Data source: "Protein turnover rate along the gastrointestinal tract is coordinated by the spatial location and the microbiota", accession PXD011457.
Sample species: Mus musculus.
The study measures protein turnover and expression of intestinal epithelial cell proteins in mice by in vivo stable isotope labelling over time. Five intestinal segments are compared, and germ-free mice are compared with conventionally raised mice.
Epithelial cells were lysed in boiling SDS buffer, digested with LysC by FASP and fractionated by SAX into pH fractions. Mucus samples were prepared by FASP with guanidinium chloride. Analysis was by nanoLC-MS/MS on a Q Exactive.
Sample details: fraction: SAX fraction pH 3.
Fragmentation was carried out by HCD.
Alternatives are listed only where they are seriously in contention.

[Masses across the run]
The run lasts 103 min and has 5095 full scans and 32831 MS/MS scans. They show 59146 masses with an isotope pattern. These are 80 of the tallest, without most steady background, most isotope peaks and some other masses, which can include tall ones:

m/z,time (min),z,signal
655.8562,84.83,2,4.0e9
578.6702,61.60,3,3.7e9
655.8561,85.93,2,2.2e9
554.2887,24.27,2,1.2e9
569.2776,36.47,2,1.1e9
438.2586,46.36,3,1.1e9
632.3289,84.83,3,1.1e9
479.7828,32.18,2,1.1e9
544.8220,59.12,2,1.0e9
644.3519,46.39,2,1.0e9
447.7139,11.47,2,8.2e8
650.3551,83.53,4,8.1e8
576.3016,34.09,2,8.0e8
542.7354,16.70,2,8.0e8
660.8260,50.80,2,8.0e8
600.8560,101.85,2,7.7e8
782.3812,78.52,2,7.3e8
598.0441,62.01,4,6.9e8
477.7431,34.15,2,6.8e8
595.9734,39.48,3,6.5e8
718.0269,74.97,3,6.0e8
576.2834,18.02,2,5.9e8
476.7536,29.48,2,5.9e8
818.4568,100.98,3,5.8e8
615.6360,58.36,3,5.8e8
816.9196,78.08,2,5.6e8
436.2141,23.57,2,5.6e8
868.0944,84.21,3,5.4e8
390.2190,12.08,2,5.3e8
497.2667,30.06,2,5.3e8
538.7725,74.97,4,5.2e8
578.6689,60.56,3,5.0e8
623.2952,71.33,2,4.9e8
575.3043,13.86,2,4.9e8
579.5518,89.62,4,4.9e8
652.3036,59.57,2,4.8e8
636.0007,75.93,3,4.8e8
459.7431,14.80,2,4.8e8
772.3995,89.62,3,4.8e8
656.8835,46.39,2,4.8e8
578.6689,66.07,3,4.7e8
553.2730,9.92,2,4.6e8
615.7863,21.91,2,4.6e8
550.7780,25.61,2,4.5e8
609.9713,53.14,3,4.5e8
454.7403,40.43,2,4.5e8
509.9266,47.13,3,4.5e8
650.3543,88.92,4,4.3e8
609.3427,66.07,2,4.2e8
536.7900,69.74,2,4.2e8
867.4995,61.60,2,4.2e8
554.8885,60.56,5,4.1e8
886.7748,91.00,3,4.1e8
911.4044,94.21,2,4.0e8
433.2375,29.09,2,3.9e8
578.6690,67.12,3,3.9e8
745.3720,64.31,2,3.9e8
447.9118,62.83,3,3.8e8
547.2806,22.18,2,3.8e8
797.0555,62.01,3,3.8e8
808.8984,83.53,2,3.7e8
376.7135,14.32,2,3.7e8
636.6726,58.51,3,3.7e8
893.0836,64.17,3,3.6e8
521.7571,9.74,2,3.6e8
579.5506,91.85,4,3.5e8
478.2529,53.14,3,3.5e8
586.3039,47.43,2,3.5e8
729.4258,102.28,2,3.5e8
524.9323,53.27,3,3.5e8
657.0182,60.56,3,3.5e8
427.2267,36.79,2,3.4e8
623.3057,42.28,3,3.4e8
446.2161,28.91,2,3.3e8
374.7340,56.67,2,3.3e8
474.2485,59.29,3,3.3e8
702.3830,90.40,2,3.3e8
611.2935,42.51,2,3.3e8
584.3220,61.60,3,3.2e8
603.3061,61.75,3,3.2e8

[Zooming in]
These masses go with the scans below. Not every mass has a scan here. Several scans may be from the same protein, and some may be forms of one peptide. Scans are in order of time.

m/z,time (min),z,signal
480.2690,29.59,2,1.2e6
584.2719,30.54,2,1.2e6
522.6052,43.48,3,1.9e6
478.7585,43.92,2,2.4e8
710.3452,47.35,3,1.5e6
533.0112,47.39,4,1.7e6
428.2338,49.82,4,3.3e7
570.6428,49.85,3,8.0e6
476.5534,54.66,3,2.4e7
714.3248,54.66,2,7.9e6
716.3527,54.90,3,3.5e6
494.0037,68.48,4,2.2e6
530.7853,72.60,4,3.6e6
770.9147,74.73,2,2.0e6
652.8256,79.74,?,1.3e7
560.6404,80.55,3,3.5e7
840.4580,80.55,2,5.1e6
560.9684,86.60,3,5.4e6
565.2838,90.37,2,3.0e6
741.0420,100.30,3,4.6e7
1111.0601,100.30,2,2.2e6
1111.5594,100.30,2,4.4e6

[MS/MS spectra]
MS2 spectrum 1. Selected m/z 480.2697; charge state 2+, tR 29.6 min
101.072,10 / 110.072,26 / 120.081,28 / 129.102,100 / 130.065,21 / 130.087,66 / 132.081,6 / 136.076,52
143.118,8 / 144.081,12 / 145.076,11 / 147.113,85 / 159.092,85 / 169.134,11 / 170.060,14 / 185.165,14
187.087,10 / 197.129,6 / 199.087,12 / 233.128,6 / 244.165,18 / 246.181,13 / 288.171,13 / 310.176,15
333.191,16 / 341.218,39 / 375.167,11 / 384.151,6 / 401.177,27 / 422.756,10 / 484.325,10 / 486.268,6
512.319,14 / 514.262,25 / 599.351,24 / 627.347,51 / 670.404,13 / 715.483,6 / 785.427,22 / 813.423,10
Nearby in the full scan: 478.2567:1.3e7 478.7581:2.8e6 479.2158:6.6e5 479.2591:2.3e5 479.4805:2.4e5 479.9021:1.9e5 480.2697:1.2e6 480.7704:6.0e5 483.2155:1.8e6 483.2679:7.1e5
Assignments: 129.102 [y1-H2O] | 130.087 [y1-NH3] | 147.113 [y1] | 159.092 [immonium W] | 333.191 [y2] | 384.151 [b3-NH3] | 401.177 [b3] | 422.756 [y6^2] | 486.268 [a4] | 512.319 [internal-ERIL] | 514.262 [b4] | 599.351 [a5] | 627.347 [b5] | 785.427 [a6] | 813.423 [b6]
Sequences that fit:
1. DERILWK (95%)
From: Translocon-associated protein subunit gamma (Ssr3, Q9DCF9)

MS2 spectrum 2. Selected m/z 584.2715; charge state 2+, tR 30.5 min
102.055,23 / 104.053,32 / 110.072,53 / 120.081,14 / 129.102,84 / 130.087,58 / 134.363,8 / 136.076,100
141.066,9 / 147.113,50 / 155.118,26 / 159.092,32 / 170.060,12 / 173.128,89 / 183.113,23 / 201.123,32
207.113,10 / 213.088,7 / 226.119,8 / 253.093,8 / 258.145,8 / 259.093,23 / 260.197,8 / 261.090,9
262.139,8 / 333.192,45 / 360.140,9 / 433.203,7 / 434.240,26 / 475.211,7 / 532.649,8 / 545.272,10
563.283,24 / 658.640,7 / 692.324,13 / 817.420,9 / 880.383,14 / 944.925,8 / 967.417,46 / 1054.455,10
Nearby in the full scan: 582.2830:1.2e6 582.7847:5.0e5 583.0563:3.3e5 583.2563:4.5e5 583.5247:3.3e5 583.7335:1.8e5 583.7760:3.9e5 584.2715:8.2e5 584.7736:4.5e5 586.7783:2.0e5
Assignments: 102.055 [immonium E] | 104.053 [immonium M] | 129.102 [y1-H2O] | 130.087 [y1-NH3] | 147.113 [y1] | 159.092 [immonium W] | 173.128 [a2] | 183.113 [b2-H2O] | 201.123 [b2] | 259.093 [internal-EE] | 261.090 [internal-ME] | 333.192 [y2] | 360.140 [internal-EET] | 434.240 [y3] | 475.211 [y8-H2O^2] | 545.272 [y4-H2O] | 563.283 [y4] | 692.324 [y5] | 880.383 [y7] | 967.417 [y8] | 1054.455 [y9]
Sequences that fit:
1. LSSGMEETWK (99%)
From: Periplakin (Ppl, Q9R269)

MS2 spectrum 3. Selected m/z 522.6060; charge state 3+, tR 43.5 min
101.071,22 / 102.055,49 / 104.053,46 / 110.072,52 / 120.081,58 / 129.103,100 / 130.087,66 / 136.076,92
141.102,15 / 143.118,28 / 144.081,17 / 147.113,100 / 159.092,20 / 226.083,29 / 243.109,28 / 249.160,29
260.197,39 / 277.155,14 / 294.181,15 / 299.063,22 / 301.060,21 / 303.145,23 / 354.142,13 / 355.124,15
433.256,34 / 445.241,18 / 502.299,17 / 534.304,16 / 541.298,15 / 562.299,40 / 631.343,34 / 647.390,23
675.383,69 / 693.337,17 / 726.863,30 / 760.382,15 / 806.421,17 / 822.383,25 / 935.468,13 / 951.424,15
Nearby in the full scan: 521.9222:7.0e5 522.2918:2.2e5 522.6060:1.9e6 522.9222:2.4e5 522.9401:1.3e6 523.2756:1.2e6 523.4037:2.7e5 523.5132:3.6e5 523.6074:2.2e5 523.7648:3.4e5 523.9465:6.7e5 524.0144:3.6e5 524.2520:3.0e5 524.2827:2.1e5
Assignments: 101.071 [immonium Q] | 102.055 [immonium E] | 104.053 [immonium M] | 129.103 [y1-H2O] | 130.087 [y1-NH3] | 136.076 [immonium Y] | 147.113 [y1] | 243.109 [internal-NQ] | 249.160 [a2] | 260.197 [y2] | 277.155 [b2] | 433.256 [b3] | 502.299 [y4] | 562.299 [internal-YRLE] | 631.343 [y5] | 647.390 [a5] | 675.383 [b5] | 726.863 [y11^2] | 760.382 [y6] | 806.421 [b6] | 935.468 [b7]
Sequences that fit:
1. IYRLEMEENQLK (99%)
From: Janus kinase and microtubule-interacting protein 1 (Jakmip1, Q8BVL9)

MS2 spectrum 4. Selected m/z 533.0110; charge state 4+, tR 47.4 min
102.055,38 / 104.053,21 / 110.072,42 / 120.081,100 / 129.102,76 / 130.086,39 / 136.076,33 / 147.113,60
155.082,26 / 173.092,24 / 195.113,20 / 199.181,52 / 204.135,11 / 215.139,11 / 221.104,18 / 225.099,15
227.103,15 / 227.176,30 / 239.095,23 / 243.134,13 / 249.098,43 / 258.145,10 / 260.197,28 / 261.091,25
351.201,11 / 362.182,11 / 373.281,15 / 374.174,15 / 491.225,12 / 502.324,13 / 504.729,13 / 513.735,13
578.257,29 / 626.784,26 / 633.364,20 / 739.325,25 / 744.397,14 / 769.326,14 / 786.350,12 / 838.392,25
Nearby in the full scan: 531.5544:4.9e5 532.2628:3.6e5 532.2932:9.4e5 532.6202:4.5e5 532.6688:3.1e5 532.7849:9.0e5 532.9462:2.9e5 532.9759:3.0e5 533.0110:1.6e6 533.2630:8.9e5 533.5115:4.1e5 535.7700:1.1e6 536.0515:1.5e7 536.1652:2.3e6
Assignments: 102.055 [a1] | 104.053 [immonium M] | 110.072 [immonium H] | 120.081 [immonium F] | 129.102 [y1-H2O] | 130.086 [y1-NH3] | 147.113 [y1] | 173.092 [a2] | 195.113 [internal-PP] | 199.181 [internal-LL-CO] | 215.139 [internal-EL-CO] | 225.099 [internal-SH] | 227.103 [internal-EP] | 227.176 [internal-LL] | 243.134 [internal-EL] | 258.145 [internal-KE] | 260.197 [y2] | 261.091 [internal-EM] | 373.281 [y3] | 374.174 [internal-MEL] | 502.324 [y4] | 513.735 [b9-H2O^2] | 578.257 [b10-H2O^2] | 626.784 [b11-H2O^2] | 633.364 [y5] | 744.397 [y6-H2O] | 769.326 [b7-H2O]
Sequences that fit:
1. EAFSHSQKEEPPEMELLK (90%)
From: Trafficking protein particle complex 8 (Trappc8, A0A286YCX6)

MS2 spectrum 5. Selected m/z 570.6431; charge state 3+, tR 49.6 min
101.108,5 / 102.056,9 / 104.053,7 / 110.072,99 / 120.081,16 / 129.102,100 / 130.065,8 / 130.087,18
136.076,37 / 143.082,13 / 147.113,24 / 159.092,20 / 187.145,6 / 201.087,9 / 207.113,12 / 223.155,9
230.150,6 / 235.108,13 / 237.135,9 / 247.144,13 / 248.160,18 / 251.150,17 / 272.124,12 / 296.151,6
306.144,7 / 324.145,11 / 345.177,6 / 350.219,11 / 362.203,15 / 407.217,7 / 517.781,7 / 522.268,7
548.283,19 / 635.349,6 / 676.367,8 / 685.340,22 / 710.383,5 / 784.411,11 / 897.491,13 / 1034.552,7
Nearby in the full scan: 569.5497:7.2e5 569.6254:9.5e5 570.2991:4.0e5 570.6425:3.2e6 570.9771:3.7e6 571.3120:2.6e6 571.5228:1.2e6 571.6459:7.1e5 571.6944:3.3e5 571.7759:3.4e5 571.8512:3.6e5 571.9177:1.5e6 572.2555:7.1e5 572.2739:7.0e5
Assignments: 101.108 [a1] | 102.056 [immonium E] | 110.072 [immonium H] | 129.102 [y1-H2O] | 130.087 [y1-NH3] | 136.076 [immonium Y] | 143.082 [internal-AA] | 147.113 [y1] | 159.092 [immonium W] | 201.087 [internal-AE] | 207.113 [internal-YA-CO] | 223.155 [internal-LH-CO] | 230.150 [y2-H2O] | 235.108 [internal-YA] | 237.135 [internal-VH] | 248.160 [y2] | 251.150 [internal-LH] | 272.124 [internal-AAE] | 296.151 [internal-HW-CO] | 306.144 [internal-YAA] | 324.145 [internal-HW] | 345.177 [y3-NH3] | 350.219 [internal-HLV] | 362.203 [y3] | 407.217 [b7^2] | 517.781 [y8^2] | 548.283 [y4] | 676.367 [b6] | 685.340 [y5] | 784.411 [y6] | 897.491 [y7] | 1034.552 [y8]
Sequences that fit:
1. KYAAELHLVHWNTK (99%)
From: Carbonic anhydrase 2 (Ca2, P00920)

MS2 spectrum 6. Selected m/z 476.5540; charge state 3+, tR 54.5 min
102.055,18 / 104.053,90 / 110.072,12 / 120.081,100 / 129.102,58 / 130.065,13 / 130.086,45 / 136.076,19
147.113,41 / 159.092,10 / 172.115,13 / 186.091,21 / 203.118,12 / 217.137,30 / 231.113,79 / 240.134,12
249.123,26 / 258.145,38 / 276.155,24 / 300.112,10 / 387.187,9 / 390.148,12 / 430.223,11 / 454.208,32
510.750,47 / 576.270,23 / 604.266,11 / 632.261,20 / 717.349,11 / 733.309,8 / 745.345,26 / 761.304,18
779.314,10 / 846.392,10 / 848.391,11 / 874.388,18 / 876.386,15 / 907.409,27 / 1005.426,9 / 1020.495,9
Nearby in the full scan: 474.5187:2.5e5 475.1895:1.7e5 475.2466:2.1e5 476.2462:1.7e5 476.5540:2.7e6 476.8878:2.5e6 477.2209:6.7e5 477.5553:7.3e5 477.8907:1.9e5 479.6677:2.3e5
Assignments: 102.055 [a1] | 104.053 [immonium M] | 120.081 [immonium F] | 129.102 [y1-H2O] | 130.086 [y1-NH3] | 147.113 [y1] | 159.092 [immonium W] | 249.123 [a2] | 258.145 [y2-H2O] | 276.155 [y2] | 387.187 [y3-H2O] | 390.148 [b3-H2O] | 430.223 [internal-LC(cam)R] | 454.208 [y6^2] | 510.750 [y7^2] | 576.270 [y8^2] | 632.261 [internal-C(cam)RWE] | 907.409 [y6] | 1020.495 [y7]
Sequences that fit:
1. EFMLC(cam)RWEEK (99%)
From: NADH dehydrogenase [ubiquinone] 1 alpha subcomplex subunit 8 (Ndufa8, Q9DCJ5)

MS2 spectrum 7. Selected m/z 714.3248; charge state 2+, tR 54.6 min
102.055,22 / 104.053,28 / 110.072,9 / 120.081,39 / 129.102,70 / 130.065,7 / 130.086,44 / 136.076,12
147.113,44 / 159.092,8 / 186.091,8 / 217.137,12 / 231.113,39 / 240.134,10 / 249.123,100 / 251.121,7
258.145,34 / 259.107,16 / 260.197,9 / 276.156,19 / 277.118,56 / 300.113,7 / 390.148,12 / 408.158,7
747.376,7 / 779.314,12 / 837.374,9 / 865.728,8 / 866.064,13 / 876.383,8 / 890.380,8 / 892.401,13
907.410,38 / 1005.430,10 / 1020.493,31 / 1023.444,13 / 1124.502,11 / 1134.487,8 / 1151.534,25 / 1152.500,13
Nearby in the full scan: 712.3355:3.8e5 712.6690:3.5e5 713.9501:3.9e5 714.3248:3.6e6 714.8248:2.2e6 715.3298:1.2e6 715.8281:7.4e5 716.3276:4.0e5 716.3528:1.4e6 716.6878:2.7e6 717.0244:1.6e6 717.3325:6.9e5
Same neutral mass as scan 6, at another charge and at about the same time. Shared peaks include scan 6's y1, y2, y6 and y7.
Assignments: 102.055 [a1] | 104.053 [immonium M] | 120.081 [immonium F] | 129.102 [y1-H2O] | 130.086 [y1-NH3] | 147.113 [y1] | 159.092 [immonium W] | 249.123 [a2] | 258.145 [y2-H2O] | 259.107 [b2-H2O] | 276.156 [y2] | 277.118 [b2] | 390.148 [b3-H2O] | 408.158 [b3] | 747.376 [y5] | 837.374 [b6] | 890.380 [y6-NH3] | 907.410 [y6] | 1020.493 [y7] | 1124.502 [a8] | 1134.487 [b8-H2O] | 1151.534 [y8] | 1152.500 [b8]
Sequences that fit:
1. EFMLC(cam)RWEEK (99%)
From: NADH dehydrogenase [ubiquinone] 1 alpha subcomplex subunit 8 (Ndufa8, Q9DCJ5)

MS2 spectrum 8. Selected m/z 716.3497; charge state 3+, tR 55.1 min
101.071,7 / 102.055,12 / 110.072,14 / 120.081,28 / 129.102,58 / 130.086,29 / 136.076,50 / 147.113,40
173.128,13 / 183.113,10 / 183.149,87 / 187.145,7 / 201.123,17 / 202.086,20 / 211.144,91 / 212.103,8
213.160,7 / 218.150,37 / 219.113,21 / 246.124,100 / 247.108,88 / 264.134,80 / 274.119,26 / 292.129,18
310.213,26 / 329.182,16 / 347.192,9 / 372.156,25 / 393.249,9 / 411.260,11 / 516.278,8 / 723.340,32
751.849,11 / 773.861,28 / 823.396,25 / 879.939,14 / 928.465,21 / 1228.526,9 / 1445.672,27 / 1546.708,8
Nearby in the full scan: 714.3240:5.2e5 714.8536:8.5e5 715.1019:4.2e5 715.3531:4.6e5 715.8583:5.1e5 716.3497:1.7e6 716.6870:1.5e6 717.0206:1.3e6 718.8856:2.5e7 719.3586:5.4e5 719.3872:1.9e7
Assignments: 101.071 [a1] | 102.055 [immonium E] | 129.102 [y1-H2O] | 130.086 [y1-NH3] | 136.076 [immonium Y] | 147.113 [y1] | 183.149 [internal-PL-CO] | 201.123 [y2-NH3] | 211.144 [internal-PL] | 212.103 [internal-PN] | 213.160 [internal-LV] | 218.150 [y2] | 264.134 [a2] | 274.119 [b2-H2O] | 292.129 [b2] | 310.213 [internal-PLV] | 329.182 [y3-H2O] | 347.192 [y3] | 372.156 [b3-NH3] | 411.260 [internal-PLVT] | 723.340 [y12^2] | 773.861 [y13^2] | 823.396 [y14^2] | 879.939 [y15^2] | 928.465 [y16^2] | 1445.672 [y12] | 1546.708 [y13]
Sequences that fit:
1. QYPLVTPNEERNVMEEAK (90%)
From: Coatomer subunit beta' (Copb2, O55029)

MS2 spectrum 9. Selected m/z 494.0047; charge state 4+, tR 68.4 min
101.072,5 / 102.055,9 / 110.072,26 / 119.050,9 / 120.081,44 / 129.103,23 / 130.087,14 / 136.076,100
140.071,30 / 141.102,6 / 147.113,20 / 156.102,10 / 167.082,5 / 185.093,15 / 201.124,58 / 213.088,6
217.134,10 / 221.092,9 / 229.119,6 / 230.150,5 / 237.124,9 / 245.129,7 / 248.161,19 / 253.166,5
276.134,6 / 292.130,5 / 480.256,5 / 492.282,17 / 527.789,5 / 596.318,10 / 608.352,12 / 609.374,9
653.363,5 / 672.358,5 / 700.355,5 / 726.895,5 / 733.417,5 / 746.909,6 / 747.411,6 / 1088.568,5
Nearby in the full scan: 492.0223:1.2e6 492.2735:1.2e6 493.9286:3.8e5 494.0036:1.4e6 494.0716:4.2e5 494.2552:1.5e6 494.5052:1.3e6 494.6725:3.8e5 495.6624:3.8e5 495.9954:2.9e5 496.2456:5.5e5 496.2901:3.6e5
Assignments: 102.055 [a1] | 110.072 [immonium H] | 120.081 [immonium F] | 129.103 [y1-H2O] | 130.087 [y1-NH3] | 136.076 [immonium Y] | 147.113 [y1] | 213.088 [b2-H2O] | 217.134 [internal-PF-CO] | 221.092 [internal-YG] | 230.150 [y2-H2O] | 245.129 [internal-PF] | 248.161 [y2] | 276.134 [internal-GAF] | 292.130 [internal-YGA] | 492.282 [y4] | 527.789 [y9^2] | 596.318 [y10^2]
Sequences that fit:
1. ETYGAFLHRYGSVPFTK (90%)
From: Exocyst complex component 7 (Exoc7, O35250)

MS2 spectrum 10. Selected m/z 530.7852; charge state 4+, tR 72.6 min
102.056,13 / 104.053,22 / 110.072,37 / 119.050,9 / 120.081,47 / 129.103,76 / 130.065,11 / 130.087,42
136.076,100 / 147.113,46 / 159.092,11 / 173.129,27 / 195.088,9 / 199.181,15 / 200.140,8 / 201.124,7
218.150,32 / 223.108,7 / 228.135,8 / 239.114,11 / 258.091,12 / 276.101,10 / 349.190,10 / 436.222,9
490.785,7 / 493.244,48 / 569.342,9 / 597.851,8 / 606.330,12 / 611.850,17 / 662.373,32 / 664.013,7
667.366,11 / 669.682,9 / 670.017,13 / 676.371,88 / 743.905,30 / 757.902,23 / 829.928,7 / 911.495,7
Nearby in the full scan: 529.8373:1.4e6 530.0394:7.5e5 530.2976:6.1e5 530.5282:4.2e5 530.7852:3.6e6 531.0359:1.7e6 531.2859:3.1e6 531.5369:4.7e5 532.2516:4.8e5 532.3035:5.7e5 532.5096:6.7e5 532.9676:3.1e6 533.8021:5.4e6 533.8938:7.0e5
Assignments: 102.056 [immonium E] | 104.053 [immonium M] | 129.103 [y1-H2O] | 130.087 [y1-NH3] | 136.076 [immonium Y] | 147.113 [y1] | 199.181 [a2] | 200.140 [y2-H2O] | 201.124 [y2-NH3] | 218.150 [y2] | 258.091 [internal-GSM-H2O] | 276.101 [internal-GSM] | 349.190 [y3] | 436.222 [y4] | 490.785 [b9^2] | 493.244 [y5] | 569.342 [b5] | 606.330 [y6] | 611.850 [b11^2] | 667.366 [b12-H2O^2] | 669.682 [y18^3] | 670.017 [y18^3 13C] | 676.371 [b12^2] | 757.902 [b13^2]
Sequences that fit:
1. IIREGPTGRLEEYLGSMAK (99%)
From: Exocyst complex component 7 (Exoc7, O35250)

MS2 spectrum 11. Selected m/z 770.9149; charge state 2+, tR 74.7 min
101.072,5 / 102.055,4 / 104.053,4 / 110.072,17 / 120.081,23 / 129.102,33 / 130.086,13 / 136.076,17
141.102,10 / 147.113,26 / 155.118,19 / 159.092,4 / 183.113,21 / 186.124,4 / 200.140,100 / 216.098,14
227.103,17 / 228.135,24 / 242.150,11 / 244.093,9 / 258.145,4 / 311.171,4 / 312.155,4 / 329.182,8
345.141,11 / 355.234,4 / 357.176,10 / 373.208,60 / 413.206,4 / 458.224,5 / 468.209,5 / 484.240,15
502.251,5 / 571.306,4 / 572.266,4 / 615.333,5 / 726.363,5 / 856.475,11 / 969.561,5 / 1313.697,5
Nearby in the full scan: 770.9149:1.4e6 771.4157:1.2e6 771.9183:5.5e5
Assignments: 101.072 [immonium Q] | 102.055 [immonium E] | 129.102 [y1-H2O] | 130.086 [y1-NH3] | 147.113 [y1] | 200.140 [a2] | 216.098 [internal-TN] | 227.103 [internal-EP] | 228.135 [b2] | 242.150 [internal-LQ] | 244.093 [internal-NE] | 258.145 [y2-H2O] | 311.171 [b3-H2O] | 312.155 [b3-NH3] | 329.182 [b3] | 345.141 [internal-TNE] | 355.234 [internal-LLQ] | 357.176 [internal-NEL] | 373.208 [y3] | 458.224 [internal-ITNE] | 484.240 [y4-H2O] | 502.251 [y4] | 572.266 [b5] | 615.333 [y5] | 726.363 [y6-NH3] | 856.475 [y7] | 969.561 [y8] | 1313.697 [y11]
Sequences that fit:
1. NITNELLQIEPEK (99%)
From: Periplakin (Ppl, Q9R269)

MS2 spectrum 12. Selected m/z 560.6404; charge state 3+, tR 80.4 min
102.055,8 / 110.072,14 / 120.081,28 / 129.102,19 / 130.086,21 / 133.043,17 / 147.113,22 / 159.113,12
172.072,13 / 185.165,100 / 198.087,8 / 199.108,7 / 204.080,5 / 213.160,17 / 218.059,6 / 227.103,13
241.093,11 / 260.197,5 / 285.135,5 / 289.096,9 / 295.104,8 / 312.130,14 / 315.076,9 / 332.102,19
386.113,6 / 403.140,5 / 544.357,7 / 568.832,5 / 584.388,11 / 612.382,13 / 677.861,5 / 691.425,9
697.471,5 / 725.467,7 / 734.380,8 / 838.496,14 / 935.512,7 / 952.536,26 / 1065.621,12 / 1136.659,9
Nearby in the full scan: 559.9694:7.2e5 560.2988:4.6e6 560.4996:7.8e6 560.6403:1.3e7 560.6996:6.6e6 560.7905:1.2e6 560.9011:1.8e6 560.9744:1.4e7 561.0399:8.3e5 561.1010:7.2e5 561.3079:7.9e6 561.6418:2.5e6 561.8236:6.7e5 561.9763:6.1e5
Assignments: 120.081 [immonium F] | 129.102 [y1-H2O] | 130.086 [y1-NH3] | 133.043 [immonium C(cam)] | 147.113 [y1] | 172.072 [internal-NG] | 185.165 [a2] | 213.160 [b2] | 218.059 [internal-GC(cam)] | 260.197 [y2] | 289.096 [internal-GC(cam)A] | 332.102 [internal-NGC(cam)] | 403.140 [internal-NGC(cam)A] | 544.357 [y4] | 568.832 [y9^2] | 691.425 [y5] | 734.380 [y12^2] | 838.496 [y6] | 935.512 [y7-NH3] | 952.536 [y7] | 1065.621 [y8] | 1136.659 [y9]
Sequences that fit:
1. LVNGC(cam)ALNFFRQIK (99%)
From: NADH dehydrogenase [ubiquinone] 1 alpha subcomplex subunit 8 (Ndufa8, Q9DCJ5)

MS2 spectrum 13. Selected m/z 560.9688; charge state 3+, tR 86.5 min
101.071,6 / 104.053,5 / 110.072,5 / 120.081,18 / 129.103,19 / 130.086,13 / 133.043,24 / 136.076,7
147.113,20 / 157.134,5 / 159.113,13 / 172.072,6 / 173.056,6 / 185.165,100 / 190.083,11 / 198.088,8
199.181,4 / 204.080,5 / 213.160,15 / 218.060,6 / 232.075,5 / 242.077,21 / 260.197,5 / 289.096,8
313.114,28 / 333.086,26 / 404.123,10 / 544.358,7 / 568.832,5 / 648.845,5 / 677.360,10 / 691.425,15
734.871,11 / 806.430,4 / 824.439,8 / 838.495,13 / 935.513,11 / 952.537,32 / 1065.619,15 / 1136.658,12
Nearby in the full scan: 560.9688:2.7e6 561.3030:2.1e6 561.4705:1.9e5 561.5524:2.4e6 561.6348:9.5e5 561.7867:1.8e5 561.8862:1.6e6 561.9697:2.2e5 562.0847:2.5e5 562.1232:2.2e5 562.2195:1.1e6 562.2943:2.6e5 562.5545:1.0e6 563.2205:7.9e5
Relative to scan 12, the neutral mass is about 0.99 Da heavier. Recurring here: scan 12's y2, y4, y5, y6, y7, y8, y9 and y9^2. Moved by the same mass, divided by the ion's charge: that scan's y12^2 to 734.871.
Assignments: 101.071 [immonium Q] | 120.081 [immonium F] | 129.103 [y1-H2O] | 130.086 [y1-NH3] | 133.043 [immonium C(cam)] | 147.113 [y1] | 173.056 [internal-N(deam)G] | 185.165 [a2] | 204.080 [internal-C(cam)A-CO] | 213.160 [b2] | 218.060 [internal-GC(cam)] | 232.075 [internal-C(cam)A] | 260.197 [y2] | 289.096 [internal-GC(cam)A] | 333.086 [internal-N(deam)GC(cam)] | 404.123 [internal-N(deam)GC(cam)A] | 544.358 [y4] | 568.832 [y9^2] | 648.845 [y10^2] | 677.360 [y11^2] | 691.425 [y5] | 734.871 [y12^2] | 838.495 [y6] | 935.513 [y7-NH3] | 952.537 [y7] | 1065.619 [y8] | 1136.658 [y9]
Sequences that fit:
1. LVN(deam)GC(cam)ALNFFRQIK (99%)
From: NADH dehydrogenase [ubiquinone] 1 alpha subcomplex subunit 8 (Ndufa8, Q9DCJ5)

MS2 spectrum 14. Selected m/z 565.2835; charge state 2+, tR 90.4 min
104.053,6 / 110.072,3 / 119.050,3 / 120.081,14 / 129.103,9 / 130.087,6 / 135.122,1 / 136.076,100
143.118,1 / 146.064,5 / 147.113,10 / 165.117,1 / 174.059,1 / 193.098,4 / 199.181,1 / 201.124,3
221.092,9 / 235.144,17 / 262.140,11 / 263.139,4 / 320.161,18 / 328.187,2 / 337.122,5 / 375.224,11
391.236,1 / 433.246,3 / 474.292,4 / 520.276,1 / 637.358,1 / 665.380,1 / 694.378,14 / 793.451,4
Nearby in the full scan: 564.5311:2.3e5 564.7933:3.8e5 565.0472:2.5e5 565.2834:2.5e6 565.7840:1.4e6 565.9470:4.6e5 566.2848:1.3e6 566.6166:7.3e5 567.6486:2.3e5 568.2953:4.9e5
Assignments: 104.053 [immonium M] | 129.103 [y1-H2O] | 130.087 [y1-NH3] | 136.076 [immonium Y] | 146.064 [a1] | 147.113 [y1] | 174.059 [b1] | 193.098 [internal-GY-CO] | 221.092 [internal-GY] | 235.144 [internal-YV-CO] | 262.140 [y2] | 263.139 [internal-YV] | 320.161 [internal-YVG] | 328.187 [internal-VLD] | 337.122 [b2] | 375.224 [y3] | 433.246 [internal-GYVL] | 474.292 [y4] | 637.358 [y5] | 694.378 [y6] | 793.451 [y7]
Sequences that fit:
1. (ac)-MYVGYVLDK (99%)
From: Homeobox protein CDX-1 (Cdx1, P18111)

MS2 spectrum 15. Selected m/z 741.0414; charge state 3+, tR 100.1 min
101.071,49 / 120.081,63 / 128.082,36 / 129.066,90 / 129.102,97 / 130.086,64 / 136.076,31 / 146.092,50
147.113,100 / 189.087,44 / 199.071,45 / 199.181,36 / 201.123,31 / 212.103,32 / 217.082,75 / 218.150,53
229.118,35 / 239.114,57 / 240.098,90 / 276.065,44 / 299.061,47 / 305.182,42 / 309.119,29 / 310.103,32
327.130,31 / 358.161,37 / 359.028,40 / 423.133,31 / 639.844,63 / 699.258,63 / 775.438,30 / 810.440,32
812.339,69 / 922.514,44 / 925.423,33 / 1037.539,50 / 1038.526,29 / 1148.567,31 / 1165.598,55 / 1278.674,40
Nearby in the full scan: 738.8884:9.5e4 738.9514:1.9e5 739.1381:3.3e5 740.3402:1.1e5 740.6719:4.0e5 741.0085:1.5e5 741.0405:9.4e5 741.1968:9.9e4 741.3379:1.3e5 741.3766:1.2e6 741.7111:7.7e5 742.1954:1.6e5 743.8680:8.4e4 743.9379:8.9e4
Assignments: 101.071 [a1] | 120.081 [immonium F] | 129.102 [y1-H2O] | 130.086 [y1-NH3] | 147.113 [y1] | 189.087 [internal-SE-CO] | 199.071 [internal-SE-H2O] | 201.123 [y2-NH3] | 217.082 [internal-SE] | 218.150 [y2] | 229.118 [internal-DL] | 239.114 [b2-H2O] | 240.098 [b2-NH3] | 305.182 [y3] | 327.130 [b3-NH3] | 358.161 [internal-EDL] | 639.844 [y11^2] | 699.258 [b6-H2O] | 775.438 [y7] | 810.440 [y14^2] | 812.339 [b7-H2O] | 922.514 [y8] | 925.423 [b8-H2O] | 1037.539 [y9] | 1148.567 [y10-NH3] | 1165.598 [y10] | 1278.674 [y11]
Sequences that fit:
1. QQSEEDLLLQDFSRNLSAK (99%)
From: Translocon-associated protein subunit gamma (Ssr3, Q9DCF9)

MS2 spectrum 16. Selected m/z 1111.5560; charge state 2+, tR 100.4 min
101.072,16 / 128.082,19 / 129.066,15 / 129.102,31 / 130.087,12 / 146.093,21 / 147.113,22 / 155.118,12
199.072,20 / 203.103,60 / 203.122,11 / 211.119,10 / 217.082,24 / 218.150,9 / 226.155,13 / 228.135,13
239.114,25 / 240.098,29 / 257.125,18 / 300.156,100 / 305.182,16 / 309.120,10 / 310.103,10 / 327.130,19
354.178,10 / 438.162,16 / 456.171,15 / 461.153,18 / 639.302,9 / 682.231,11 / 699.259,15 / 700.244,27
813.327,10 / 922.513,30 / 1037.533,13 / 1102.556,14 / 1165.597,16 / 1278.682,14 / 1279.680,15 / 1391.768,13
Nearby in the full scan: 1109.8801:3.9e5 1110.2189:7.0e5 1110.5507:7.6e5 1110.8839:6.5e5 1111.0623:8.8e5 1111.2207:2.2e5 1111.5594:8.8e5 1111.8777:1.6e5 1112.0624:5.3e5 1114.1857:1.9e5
Assignments: 101.072 [a1] | 129.102 [y1-H2O] | 130.087 [y1-NH3] | 147.113 [y1] | 199.072 [internal-SE-H2O] | 217.082 [internal-SE] | 218.150 [y2] | 228.135 [internal-NL] | 239.114 [b2-H2O] | 240.098 [b2-NH3] | 257.125 [b2] | 305.182 [y3] | 327.130 [b3-NH3] | 456.171 [b4-NH3] | 461.153 [internal-SEED] | 699.259 [b6-H2O] | 700.244 [b6-NH3] | 813.327 [b7-NH3] | 922.513 [y8] | 1037.533 [y9] | 1102.556 [parent-NH3^2] | 1165.597 [y10] | 1278.682 [y11] | 1279.680 [y11 13C] | 1391.768 [y12]
Sequences that fit:
1. QQSEEDLLLQDFSRNLSAK picked at isotope +1 (99%)
From: Translocon-associated protein subunit gamma (Ssr3, Q9DCF9)

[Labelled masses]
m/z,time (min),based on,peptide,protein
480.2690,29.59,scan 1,DERILWK,Ssr3
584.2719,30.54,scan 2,LSSGMEETWK,Ppl
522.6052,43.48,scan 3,IYRLEMEENQLK,Jakmip1
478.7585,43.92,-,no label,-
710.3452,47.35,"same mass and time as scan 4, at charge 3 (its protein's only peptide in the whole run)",EAFSHSQKEEPPEMELLK,Trappc8 (rests on one peptide)
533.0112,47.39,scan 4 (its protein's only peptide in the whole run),EAFSHSQKEEPPEMELLK,Trappc8 (rests on one peptide)
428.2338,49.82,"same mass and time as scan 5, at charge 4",KYAAELHLVHWNTK,Ca2
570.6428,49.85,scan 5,KYAAELHLVHWNTK,Ca2
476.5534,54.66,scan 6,EFMLC(cam)RWEEK,Ndufa8
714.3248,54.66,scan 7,EFMLC(cam)RWEEK,Ndufa8
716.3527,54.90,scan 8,QYPLVTPNEERNVMEEAK,Copb2
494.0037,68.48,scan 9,ETYGAFLHRYGSVPFTK,Exoc7
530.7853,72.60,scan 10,IIREGPTGRLEEYLGSMAK,Exoc7
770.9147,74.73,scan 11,NITNELLQIEPEK,Ppl
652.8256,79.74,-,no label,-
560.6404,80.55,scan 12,LVNGC(cam)ALNFFRQIK,Ndufa8
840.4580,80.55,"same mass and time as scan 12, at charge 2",LVNGC(cam)ALNFFRQIK,Ndufa8
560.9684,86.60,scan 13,LVN(deam)GC(cam)ALNFFRQIK,Ndufa8
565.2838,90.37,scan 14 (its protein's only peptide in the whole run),(ac)-MYVGYVLDK,Cdx1 (rests on one peptide)
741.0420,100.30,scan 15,QQSEEDLLLQDFSRNLSAK,Ssr3
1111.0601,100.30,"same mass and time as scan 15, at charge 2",QQSEEDLLLQDFSRNLSAK,Ssr3
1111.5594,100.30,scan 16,QQSEEDLLLQDFSRNLSAK picked at isotope +1,Ssr3

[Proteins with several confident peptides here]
- Scans 1, 15 and 16: 2 peptides of Translocon-associated protein subunit gamma (Ssr3, Q9DCF9). These scans cover residues 9-27 and 118-124 of its 185 residues.
- Scans 2 and 11: 2 peptides of Periplakin (Ppl, Q9R269). These scans cover residues 549-561 and 883-892 of its 1755 residues.
- Scans 6, 7, 12 and 13: 2 peptides of NADH dehydrogenase [ubiquinone] 1 alpha subcomplex subunit 8 (Ndufa8, Q9DCJ5). These scans cover residues 42-51 and 62-75 of its 172 residues.
- Scans 9 and 10: 2 peptides of Exocyst complex component 7 (Exoc7, O35250). These scans cover residues 100-118 and 656-672 of its 697 residues.